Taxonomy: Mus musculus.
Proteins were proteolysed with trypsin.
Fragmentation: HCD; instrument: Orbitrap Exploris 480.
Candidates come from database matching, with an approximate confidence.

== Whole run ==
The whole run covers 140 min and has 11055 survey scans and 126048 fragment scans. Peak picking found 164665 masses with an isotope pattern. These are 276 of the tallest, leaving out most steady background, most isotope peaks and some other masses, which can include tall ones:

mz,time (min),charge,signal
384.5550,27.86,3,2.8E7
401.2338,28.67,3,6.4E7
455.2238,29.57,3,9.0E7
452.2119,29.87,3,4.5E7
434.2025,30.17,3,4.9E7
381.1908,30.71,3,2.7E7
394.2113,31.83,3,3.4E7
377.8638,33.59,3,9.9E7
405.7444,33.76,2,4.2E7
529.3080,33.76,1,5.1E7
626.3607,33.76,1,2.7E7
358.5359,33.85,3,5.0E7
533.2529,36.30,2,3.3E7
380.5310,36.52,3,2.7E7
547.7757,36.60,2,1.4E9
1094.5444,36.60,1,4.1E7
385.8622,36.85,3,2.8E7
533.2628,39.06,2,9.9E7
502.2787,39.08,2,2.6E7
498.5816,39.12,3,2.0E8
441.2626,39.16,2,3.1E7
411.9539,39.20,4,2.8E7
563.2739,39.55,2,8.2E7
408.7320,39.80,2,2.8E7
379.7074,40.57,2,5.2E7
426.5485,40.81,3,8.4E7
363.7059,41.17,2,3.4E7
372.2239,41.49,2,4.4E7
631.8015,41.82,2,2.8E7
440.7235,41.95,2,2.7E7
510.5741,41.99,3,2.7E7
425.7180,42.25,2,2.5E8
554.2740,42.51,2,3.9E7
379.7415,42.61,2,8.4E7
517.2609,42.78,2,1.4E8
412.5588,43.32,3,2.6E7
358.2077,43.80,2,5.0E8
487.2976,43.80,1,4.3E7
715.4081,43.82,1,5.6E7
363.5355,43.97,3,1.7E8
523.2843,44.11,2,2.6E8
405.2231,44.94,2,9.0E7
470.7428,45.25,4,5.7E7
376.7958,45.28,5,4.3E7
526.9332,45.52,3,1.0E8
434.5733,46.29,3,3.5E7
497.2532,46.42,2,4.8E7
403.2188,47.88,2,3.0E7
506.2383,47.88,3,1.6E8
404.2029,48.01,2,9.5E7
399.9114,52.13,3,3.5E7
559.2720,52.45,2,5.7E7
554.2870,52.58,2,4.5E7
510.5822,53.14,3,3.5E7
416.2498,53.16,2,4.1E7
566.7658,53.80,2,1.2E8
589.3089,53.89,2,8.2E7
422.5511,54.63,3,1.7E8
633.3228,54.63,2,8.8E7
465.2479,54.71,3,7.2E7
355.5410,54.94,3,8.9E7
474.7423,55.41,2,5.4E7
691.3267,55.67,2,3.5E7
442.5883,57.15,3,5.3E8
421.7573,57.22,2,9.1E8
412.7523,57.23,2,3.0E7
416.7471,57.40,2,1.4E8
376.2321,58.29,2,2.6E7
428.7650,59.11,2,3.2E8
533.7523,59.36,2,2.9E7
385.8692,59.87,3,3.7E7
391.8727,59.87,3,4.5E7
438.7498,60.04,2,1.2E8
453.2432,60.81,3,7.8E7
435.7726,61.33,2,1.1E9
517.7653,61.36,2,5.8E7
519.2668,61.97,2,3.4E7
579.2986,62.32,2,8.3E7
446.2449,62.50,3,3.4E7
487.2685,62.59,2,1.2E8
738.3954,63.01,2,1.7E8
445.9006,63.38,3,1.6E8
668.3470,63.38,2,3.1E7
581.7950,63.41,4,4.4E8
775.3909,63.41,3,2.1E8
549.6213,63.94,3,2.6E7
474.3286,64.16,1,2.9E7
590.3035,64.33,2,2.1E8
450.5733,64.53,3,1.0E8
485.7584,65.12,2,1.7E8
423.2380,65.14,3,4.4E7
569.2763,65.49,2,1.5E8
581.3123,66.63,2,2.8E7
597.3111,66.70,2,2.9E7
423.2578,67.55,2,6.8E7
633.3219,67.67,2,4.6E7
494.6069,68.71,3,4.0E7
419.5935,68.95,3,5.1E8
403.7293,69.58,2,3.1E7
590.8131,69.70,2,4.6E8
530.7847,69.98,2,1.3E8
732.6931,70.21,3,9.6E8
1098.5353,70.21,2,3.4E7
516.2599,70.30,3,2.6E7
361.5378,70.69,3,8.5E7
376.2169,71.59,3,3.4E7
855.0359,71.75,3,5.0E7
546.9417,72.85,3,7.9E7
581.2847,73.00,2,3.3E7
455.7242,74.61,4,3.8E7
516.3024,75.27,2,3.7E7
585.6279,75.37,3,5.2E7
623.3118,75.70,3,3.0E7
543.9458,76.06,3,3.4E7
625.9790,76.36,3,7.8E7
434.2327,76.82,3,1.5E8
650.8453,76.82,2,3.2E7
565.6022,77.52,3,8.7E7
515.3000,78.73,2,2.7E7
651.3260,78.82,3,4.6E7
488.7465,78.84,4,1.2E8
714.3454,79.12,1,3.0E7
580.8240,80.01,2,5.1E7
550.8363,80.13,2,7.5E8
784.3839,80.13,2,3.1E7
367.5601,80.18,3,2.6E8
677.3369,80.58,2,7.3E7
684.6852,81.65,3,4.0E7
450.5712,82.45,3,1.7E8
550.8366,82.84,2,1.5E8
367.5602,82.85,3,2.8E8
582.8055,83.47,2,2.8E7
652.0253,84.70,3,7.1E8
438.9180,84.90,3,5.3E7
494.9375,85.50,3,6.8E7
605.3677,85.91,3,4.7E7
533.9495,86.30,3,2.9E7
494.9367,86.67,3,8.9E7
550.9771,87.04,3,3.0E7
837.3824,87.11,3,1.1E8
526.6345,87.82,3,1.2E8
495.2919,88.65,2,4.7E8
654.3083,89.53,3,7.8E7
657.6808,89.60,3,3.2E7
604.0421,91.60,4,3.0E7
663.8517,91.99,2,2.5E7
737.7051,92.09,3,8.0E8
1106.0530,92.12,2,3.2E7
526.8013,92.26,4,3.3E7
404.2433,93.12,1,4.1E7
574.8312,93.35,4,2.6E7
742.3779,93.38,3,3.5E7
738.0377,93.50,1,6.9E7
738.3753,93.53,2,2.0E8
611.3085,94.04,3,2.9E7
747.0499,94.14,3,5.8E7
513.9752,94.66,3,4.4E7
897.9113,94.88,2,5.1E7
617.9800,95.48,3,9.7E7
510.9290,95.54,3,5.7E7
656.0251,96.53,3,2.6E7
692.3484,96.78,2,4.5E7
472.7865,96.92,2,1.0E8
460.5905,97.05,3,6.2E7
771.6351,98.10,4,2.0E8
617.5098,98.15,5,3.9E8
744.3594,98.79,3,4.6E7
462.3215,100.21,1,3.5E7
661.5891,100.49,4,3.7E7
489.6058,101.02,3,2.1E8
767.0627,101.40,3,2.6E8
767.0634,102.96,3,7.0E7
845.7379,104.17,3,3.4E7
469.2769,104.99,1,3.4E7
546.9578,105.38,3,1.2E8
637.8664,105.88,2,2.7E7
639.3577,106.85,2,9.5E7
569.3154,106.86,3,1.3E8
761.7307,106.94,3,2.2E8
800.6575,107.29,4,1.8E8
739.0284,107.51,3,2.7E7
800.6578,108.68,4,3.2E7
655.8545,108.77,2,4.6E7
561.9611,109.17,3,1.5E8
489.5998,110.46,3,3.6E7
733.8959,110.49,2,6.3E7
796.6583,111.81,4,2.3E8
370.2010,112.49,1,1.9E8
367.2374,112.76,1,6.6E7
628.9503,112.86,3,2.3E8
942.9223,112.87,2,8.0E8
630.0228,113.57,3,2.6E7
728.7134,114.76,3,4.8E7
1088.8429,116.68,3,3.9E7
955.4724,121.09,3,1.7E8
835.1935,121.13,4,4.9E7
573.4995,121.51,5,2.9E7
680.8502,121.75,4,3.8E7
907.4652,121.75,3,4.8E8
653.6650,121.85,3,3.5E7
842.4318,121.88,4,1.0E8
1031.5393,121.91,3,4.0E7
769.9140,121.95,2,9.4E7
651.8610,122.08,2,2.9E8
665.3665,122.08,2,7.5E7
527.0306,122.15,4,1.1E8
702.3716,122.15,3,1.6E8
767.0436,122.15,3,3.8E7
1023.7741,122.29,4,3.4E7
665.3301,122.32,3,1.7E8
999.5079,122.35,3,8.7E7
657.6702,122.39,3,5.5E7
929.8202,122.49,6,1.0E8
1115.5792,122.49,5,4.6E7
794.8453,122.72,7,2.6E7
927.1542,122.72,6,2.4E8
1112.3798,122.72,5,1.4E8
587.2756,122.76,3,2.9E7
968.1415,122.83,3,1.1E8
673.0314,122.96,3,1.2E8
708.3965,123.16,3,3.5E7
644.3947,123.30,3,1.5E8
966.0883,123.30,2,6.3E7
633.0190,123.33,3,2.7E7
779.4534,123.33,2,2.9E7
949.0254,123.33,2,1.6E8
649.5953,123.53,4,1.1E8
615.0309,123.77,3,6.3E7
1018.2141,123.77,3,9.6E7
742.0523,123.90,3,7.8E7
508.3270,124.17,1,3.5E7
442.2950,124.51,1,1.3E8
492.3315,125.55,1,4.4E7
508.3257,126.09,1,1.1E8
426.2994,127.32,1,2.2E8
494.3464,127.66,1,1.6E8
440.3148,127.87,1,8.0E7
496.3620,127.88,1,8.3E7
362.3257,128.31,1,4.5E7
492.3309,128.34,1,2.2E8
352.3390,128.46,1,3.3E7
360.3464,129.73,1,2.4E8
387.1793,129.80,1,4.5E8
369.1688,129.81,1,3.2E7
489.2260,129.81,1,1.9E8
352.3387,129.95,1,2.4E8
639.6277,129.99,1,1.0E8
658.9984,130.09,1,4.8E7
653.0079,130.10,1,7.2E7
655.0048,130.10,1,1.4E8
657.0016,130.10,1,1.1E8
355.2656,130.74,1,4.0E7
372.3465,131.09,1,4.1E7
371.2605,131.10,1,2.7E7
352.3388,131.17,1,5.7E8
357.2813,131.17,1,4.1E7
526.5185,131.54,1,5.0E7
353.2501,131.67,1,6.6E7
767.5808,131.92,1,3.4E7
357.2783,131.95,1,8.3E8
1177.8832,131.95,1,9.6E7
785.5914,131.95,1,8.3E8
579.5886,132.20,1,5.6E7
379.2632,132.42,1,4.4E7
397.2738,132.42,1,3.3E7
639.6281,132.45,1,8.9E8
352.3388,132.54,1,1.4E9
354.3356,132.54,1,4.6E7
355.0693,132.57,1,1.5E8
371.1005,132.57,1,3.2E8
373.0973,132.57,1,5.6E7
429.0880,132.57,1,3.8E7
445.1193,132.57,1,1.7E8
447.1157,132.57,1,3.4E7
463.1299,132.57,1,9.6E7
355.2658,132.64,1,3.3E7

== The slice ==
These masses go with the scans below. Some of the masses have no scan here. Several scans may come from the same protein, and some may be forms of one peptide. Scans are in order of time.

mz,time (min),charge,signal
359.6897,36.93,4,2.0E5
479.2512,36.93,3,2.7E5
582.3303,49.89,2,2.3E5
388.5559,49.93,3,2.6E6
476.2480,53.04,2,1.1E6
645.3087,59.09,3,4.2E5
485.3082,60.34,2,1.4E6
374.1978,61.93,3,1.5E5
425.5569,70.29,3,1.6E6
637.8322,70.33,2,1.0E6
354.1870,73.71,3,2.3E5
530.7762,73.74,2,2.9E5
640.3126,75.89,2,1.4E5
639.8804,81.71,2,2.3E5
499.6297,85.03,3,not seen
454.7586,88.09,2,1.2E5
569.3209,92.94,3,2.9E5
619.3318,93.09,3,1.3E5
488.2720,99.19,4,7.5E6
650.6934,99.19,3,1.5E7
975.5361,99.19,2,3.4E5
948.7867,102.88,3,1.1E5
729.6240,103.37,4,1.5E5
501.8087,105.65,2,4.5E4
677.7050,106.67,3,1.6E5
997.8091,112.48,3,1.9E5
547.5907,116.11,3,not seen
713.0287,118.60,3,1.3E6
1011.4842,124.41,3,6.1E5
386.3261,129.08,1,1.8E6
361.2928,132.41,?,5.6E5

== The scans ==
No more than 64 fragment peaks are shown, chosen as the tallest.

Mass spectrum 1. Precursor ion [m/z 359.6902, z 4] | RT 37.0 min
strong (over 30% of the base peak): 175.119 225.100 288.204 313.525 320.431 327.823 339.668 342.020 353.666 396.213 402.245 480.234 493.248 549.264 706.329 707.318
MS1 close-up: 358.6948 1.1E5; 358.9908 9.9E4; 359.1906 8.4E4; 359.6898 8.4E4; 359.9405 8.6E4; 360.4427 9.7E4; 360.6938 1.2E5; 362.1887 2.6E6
Plausible peptides: {"ADRHPELSQNLR": "good"}
Explained peaks:
175.119	y1
288.204	y2
353.666	b6++
402.245	y3
480.234	b4
706.329	b6

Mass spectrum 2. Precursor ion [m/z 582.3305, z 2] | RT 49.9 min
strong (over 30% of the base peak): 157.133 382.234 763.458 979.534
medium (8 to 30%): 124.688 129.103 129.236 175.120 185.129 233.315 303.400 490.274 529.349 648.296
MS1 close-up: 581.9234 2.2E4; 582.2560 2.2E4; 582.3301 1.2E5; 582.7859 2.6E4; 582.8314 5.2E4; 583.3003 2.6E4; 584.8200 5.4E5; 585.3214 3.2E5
Plausible peptides: {"IASEPHILQR": "good"}
Explained peaks:
157.133	a2
175.120	y1
185.129	b2
382.234	y6++
490.274	y8++
529.349	y4
763.458	y6
979.534	y8

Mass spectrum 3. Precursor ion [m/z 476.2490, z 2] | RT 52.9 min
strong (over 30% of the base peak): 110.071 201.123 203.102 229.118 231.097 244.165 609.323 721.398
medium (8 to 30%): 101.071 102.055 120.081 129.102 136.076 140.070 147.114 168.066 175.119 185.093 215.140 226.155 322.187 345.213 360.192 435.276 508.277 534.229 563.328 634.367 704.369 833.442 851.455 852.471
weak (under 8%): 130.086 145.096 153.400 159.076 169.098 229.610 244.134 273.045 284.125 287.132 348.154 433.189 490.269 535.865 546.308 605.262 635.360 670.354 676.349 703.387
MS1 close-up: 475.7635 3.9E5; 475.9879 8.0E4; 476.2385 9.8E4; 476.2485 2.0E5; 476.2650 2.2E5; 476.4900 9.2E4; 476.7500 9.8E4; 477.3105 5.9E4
Plausible peptides: {"TESAQLFR": "firm"}
Explained peaks:
101.071	immonium Q
102.055	immonium E
120.081	immonium F
175.119	y1
203.102	a2
231.097	b2
287.132	internal SAQ
322.187	y2
435.276	y3
546.308	y4-NH3
563.328	y4
634.367	y5
703.387	y6-H2O
704.369	y6-NH3
721.398	y6

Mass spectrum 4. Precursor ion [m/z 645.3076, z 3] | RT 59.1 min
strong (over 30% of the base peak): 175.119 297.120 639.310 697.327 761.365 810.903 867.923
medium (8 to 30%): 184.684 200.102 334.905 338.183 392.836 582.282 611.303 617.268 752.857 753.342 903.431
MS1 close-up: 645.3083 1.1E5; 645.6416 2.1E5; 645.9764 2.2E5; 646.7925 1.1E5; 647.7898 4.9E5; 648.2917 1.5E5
Plausible peptides: {"QANVQETPRWEQEYR": "firm"}
Explained peaks:
175.119	y1
200.102	b2
297.120	b3-NH3
338.183	y2
582.282	y8++
639.310	precursor-H2O+++
697.327	y10++
752.857	y11-NH3++
753.342	b7-H2O
761.365	y11++
810.903	y12++
867.923	y13++
903.431	y14++

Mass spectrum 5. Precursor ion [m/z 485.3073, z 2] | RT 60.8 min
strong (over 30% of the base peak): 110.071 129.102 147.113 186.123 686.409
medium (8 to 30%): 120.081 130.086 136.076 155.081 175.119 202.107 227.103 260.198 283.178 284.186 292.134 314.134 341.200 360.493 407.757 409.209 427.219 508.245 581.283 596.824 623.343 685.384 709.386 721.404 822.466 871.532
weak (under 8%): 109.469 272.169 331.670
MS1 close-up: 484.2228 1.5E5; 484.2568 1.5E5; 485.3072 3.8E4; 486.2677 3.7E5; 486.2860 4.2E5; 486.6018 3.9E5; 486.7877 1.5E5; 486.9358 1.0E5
Plausible peptides: no peptide assigned

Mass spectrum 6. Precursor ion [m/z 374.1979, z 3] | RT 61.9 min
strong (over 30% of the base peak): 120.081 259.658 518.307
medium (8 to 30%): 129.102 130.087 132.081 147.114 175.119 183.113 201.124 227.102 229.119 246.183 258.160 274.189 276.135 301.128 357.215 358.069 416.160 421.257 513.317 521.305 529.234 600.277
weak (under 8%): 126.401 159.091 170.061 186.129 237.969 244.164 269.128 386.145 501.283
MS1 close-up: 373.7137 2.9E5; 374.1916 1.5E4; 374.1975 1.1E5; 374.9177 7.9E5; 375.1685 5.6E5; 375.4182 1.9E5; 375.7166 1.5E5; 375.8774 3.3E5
Plausible peptides: {"YHDLAFQVK": "firm"}
Explained peaks:
120.081	immonium F
129.102	y1-H2O
130.087	y1-NH3
147.114	y1
246.183	y2
301.128	b2
357.215	y3-NH3
416.160	b3
521.305	y4
529.234	b4
600.277	b5

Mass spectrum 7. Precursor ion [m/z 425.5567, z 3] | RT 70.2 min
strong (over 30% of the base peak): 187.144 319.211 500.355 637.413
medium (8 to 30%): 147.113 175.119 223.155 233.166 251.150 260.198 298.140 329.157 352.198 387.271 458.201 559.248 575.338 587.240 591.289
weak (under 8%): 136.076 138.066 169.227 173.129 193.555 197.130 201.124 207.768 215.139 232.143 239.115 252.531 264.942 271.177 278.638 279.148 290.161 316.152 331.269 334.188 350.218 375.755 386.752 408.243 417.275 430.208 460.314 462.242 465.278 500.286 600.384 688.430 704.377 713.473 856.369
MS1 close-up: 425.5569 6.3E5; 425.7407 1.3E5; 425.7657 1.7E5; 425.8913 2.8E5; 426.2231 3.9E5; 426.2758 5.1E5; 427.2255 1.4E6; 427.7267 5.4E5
Plausible peptides: {"RGDEELDSLIK": "firm"}
Explained peaks:
147.113	y1
187.144	y3++
260.198	y2
298.140	internal LDS-H2O
316.152	internal LDS
329.157	b3
430.208	a4
458.201	b4
460.314	y4
559.248	a5
575.338	y5
587.240	b5
688.430	y6

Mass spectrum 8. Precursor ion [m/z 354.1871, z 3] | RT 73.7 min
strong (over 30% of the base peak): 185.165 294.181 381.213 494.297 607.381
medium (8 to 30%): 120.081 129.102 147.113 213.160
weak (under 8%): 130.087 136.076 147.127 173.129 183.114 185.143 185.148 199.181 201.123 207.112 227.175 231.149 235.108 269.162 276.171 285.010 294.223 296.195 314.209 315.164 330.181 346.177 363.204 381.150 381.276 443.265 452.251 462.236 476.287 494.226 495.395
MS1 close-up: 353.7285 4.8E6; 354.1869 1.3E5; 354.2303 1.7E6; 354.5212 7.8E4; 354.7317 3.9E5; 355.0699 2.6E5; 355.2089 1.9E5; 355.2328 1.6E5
Plausible peptides: {"KGEFFSAFK": "firm"}
Explained peaks:
120.081	immonium F
129.102	y1-H2O
130.087	y1-NH3
147.113	y1
183.114	y3++
276.171	y2-H2O
294.181	y2
315.164	b3
452.251	y4
462.236	b4

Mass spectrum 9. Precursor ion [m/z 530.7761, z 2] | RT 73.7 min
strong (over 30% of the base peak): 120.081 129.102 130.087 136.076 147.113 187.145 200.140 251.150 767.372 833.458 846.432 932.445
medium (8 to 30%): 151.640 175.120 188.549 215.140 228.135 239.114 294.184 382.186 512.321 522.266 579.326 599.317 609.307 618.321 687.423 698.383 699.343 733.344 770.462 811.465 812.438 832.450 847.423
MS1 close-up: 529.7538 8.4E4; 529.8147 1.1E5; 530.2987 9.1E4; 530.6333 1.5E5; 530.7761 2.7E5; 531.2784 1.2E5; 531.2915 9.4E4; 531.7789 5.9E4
Plausible peptides: {"KGEFFSAFK": "firm"}
Explained peaks:
120.081	immonium F
129.102	y1-H2O
130.087	y1-NH3
147.113	y1
294.184	y2
522.266	precursor-NH3++
599.317	y5
609.307	b5
767.372	b7
932.445	y8

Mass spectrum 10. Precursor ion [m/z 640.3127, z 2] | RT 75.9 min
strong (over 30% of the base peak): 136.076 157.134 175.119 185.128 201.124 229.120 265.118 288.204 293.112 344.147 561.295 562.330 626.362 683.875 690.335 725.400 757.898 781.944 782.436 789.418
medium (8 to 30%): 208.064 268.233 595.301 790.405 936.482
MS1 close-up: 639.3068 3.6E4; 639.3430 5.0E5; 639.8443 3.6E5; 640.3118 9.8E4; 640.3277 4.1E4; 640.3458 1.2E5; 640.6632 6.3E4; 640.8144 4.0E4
Plausible peptides: {"LDDFVETGDIR": "firm"}
Explained peaks:
175.119	y1
201.124	a2
229.120	b2
288.204	y2
344.147	b3
561.295	y5
690.335	y6
789.418	y7
936.482	y8

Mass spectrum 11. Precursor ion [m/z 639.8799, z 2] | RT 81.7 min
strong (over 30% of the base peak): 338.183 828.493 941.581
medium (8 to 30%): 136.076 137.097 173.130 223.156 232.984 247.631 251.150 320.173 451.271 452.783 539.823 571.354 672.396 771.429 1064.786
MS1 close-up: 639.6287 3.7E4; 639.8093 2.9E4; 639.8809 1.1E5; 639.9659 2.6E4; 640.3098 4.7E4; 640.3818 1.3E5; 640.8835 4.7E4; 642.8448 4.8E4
Plausible peptides: {"IGQSKSVKIYR": "tentative"}
Explained peaks:
136.076	immonium Y
320.173	y2-H2O
338.183	y2
451.271	y3
828.493	b8
941.581	b9

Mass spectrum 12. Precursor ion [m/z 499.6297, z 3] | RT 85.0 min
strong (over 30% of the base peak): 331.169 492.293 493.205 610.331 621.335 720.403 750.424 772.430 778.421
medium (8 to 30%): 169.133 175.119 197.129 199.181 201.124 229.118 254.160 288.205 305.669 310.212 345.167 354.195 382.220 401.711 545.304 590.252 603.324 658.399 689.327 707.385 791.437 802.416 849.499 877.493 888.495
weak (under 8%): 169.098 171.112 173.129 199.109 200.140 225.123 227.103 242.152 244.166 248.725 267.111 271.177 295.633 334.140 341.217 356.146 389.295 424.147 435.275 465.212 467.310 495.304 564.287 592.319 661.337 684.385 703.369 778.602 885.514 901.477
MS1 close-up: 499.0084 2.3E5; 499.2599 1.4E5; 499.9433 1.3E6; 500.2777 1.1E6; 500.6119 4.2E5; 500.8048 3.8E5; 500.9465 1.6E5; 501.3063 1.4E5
Plausible peptides: no peptide assigned

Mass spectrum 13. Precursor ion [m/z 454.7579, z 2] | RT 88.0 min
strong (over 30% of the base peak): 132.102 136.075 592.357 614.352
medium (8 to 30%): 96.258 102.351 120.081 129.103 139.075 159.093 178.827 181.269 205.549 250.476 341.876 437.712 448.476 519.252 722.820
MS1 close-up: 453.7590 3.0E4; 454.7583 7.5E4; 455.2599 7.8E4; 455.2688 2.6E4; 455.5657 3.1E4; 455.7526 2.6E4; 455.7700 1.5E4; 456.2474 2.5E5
Plausible peptides: {"KGLSDLYL": "good"}
Explained peaks:
132.102	y1
136.075	immonium Y
614.352	b6

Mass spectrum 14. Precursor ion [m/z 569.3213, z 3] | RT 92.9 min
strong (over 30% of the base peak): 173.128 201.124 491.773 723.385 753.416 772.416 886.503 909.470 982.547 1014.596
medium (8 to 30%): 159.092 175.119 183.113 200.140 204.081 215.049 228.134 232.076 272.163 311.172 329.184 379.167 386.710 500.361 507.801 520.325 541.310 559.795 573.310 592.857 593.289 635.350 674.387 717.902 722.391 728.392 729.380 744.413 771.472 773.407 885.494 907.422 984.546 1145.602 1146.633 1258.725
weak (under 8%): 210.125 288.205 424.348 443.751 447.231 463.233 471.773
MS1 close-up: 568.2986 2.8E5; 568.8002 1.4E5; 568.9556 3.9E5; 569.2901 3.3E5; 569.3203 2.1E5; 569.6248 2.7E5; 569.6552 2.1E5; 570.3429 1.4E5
Plausible peptides: {"SLASYGLKDGDVVILR": "firm"}
Explained peaks:
173.128	a2
175.119	y1
183.113	b2-H2O
201.124	b2
272.163	b3
288.205	y2
443.751	y8++
500.361	y4
507.801	y9++
592.857	y11++
674.387	y12++
717.902	y13++
744.413	y14-H2O++
753.416	y14++
771.472	y7
886.503	y8
1014.596	y9

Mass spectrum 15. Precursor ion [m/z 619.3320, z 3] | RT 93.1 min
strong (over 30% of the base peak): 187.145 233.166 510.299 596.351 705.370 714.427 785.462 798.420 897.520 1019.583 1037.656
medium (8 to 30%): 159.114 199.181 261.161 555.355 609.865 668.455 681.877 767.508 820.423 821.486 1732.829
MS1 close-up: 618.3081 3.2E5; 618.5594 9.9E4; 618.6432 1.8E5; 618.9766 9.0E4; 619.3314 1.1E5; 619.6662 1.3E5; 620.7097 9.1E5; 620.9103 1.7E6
Plausible peptides: {"FLSVFNEPHAGVIQAAR": "good"}
Explained peaks:
233.166	a2
261.161	b2
510.299	y10++
705.370	y13++
714.427	y7
785.462	y8
798.420	y15++
1019.583	y10

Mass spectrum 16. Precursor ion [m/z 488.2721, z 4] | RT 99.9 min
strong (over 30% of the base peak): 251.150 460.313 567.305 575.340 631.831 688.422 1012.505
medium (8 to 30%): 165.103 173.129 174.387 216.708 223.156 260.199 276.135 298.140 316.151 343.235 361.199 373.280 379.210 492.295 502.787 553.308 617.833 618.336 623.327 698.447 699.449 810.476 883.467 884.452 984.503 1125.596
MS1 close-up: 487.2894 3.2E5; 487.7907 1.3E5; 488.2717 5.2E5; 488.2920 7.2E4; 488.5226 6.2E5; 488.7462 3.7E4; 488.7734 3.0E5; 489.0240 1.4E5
Against scan 7, this peptide measures about 675.41 Da heavier. Recurring here: scan 7's y2, y4, y5 and y6.
Plausible peptides: {"HLQLAIRGDEELDSLIK": "firm"}
Explained peaks:
223.156	a2
251.150	b2
260.199	y2
298.140	internal LDS-H2O
316.151	internal LDS
361.199	b3-H2O
373.280	y3
379.210	b3
460.313	y4
492.295	b4
502.787	b9++
567.305	b10++
575.340	y5
623.327	b11-NH3++
631.831	b11++
688.422	y6

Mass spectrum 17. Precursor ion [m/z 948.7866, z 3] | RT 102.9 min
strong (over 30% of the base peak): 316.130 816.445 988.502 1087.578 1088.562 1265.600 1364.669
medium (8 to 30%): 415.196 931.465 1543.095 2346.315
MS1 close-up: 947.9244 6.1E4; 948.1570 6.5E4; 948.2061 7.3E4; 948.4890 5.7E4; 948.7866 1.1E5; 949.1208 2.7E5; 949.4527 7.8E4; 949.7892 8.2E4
Plausible peptides: {"WEVISDEHGIDQAGGYVGDSALQLER": "tentative"}
Explained peaks:
316.130	b2
415.196	b3
816.445	y7
988.502	y9
1087.578	y10
1364.669	y13

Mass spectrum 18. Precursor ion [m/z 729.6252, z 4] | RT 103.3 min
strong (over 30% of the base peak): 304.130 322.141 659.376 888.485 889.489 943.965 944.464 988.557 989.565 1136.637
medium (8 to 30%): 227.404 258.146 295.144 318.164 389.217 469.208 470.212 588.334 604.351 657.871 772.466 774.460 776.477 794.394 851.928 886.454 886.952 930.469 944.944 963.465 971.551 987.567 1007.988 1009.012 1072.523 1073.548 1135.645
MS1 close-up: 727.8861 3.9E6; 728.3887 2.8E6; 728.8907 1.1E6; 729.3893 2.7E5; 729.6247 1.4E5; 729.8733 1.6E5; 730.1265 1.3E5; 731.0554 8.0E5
Plausible peptides: {"LAYGTGREDIRPEEIADQELAEAIQK": "good"}
Explained peaks:
258.146	y2-NH3
304.130	internal YGT-H2O
322.141	internal YGT
588.334	y5
659.376	y6
772.466	y7
794.394	b14++
886.454	b16++
886.952	b16++ isotope
943.965	b17++
944.464	b17++ isotope
963.465	b9
1007.988	b18++
1072.523	b19++

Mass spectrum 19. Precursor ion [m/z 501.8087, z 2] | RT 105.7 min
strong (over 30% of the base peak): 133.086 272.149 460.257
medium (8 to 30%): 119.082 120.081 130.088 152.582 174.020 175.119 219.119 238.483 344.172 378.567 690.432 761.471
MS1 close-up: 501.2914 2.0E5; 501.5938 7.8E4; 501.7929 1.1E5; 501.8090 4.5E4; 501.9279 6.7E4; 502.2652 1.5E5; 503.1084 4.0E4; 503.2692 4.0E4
Plausible peptides: {"GAIAFALAIR": "good"}
Explained peaks:
120.081	immonium F
175.119	y1
460.257	b5
690.432	y6
761.471	y7

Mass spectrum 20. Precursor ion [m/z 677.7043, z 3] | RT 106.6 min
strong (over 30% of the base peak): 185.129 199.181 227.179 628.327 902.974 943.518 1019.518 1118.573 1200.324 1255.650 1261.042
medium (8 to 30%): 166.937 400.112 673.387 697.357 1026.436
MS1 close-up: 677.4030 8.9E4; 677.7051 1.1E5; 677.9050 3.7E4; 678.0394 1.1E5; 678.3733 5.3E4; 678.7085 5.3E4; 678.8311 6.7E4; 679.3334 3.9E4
Plausible peptides: {"LLADLLHHVSQNITAETR": "tentative"}
Explained peaks:
185.129	internal LA
199.181	a2
227.179	b2
628.327	y11++
902.974	y16++
1019.518	y9
1255.650	y11

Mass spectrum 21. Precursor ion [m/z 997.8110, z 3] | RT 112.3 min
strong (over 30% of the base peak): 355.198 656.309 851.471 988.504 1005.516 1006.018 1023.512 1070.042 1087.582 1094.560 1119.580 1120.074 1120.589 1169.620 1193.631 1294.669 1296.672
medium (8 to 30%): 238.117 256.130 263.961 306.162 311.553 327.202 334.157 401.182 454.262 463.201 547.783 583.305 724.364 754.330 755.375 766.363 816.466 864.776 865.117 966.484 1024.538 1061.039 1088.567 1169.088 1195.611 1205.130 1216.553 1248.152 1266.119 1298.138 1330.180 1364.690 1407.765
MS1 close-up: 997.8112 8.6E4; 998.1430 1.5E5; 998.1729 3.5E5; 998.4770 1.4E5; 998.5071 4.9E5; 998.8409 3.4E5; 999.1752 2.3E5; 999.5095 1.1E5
Plausible peptides: {"FWEVISDEHGIDQAGGYVGDSALQLER": "tentative"}
Explained peaks:
306.162	a2
334.157	b2
463.201	b3
816.466	y7
988.504	y9
1087.582	y10
1364.690	y13

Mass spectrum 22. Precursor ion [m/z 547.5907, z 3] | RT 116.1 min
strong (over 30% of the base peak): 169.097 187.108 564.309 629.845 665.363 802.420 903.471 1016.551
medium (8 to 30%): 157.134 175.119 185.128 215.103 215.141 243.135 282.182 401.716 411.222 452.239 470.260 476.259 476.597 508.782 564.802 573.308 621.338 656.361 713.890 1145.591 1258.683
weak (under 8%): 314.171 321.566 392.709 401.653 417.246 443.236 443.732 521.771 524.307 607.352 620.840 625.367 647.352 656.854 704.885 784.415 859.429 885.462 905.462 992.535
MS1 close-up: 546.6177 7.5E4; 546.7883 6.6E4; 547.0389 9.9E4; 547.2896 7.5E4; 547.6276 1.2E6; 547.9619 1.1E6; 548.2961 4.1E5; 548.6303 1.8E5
Plausible peptides: unknown

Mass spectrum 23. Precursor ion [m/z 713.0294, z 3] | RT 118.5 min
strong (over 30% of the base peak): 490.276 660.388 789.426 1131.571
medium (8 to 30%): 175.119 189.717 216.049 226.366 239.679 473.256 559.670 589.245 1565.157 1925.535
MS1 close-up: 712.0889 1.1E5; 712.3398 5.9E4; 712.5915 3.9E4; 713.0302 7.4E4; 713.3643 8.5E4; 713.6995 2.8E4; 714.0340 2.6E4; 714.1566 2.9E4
Plausible peptides: {"SVHITFSSFENVEGLPAFR": "good"}
Explained peaks:
175.119	y1
473.256	y4-NH3
490.276	y4
660.388	y6
789.426	y7
1131.571	y10

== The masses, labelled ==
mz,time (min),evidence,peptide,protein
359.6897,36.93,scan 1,ADRHPELSQNLR,Cd300a
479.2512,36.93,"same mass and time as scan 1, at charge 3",ADRHPELSQNLR,Cd300a
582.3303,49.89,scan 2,IASEPHILQR,Smpdl3b
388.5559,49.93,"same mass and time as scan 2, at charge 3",IASEPHILQR,Smpdl3b
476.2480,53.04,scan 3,TESAQLFR,Slc9a9
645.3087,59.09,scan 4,QANVQETPRWEQEYR,Smpdl3b
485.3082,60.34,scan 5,unassigned,-
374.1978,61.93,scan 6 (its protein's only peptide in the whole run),YHDLAFQVK,Cic (rests on one peptide)
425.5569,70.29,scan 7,RGDEELDSLIK,H2az1 (or a close relative)
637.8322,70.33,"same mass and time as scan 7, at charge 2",RGDEELDSLIK,H2az1 (or a close relative)
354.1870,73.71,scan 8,KGEFFSAFK,Xdh
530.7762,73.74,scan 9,KGEFFSAFK,Xdh
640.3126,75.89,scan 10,LDDFVETGDIR,Scarb2
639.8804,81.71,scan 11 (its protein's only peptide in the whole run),IGQSKSVKIYR (uncertain),"Chd7, if the peptide is right (rests on one peptide)"
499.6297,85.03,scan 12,unassigned,-
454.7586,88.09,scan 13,KGLSDLYL,Cd300a
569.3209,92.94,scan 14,SLASYGLKDGDVVILR,Ddi2
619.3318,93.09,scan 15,FLSVFNEPHAGVIQAAR,Dffb
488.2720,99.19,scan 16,HLQLAIRGDEELDSLIK,H2az1 (or a close relative)
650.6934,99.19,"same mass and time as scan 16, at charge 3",HLQLAIRGDEELDSLIK,H2az1 (or a close relative)
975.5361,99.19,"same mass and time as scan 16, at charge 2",HLQLAIRGDEELDSLIK,H2az1 (or a close relative)
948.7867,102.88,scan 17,WEVISDEHGIDQAGGYVGDSALQLER (uncertain),"Tubb6, if the peptide is right"
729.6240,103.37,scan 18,LAYGTGREDIRPEEIADQELAEAIQK,Ddi2
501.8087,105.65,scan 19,GAIAFALAIR,Slc9a9
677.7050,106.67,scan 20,LLADLLHHVSQNITAETR (uncertain),"Dffb, if the peptide is right"
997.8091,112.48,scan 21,FWEVISDEHGIDQAGGYVGDSALQLER (uncertain),"Tubb6, if the peptide is right"
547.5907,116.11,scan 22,unassigned,-
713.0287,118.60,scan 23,SVHITFSSFENVEGLPAFR,Scarb2
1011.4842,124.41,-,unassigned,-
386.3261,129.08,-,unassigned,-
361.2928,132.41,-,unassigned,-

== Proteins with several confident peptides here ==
- Scans 1 and 13: 2 peptides of CMRF35-like molecule 8 (Cd300a, Q6SJQ0). These scans cover residues 216-227 and 311-318 of its 318 residues.
- Scans 2 and 4: 2 peptides of Acid sphingomyelinase-like phosphodiesterase 3b (Smpdl3b, P58242). These scans cover residues 346-360 and 382-391 of its 456 residues.
- Scans 3 and 19: 2 peptides of Sodium/hydrogen exchanger 9 (Slc9a9, Q8BZ00). These scans cover residues 442-451 and 519-526 of its 644 residues.
- Scans 7 and 16: 2 peptides of Histone H2A.Z (H2az1, P0C0S6). These scans cover residues 86-102 of its 128 residues. Each could also come from a close relative.
- Scans 10 and 23: 2 peptides of Lysosome membrane protein 2 (Scarb2, O35114). These scans cover residues 276-294 and 392-402 of its 478 residues.
- Scans 14 and 18: 2 peptides of Protein DDI1 homolog 2 (Ddi2, A2ADY9). These scans cover residues 60-75 and 364-389 of its 399 residues.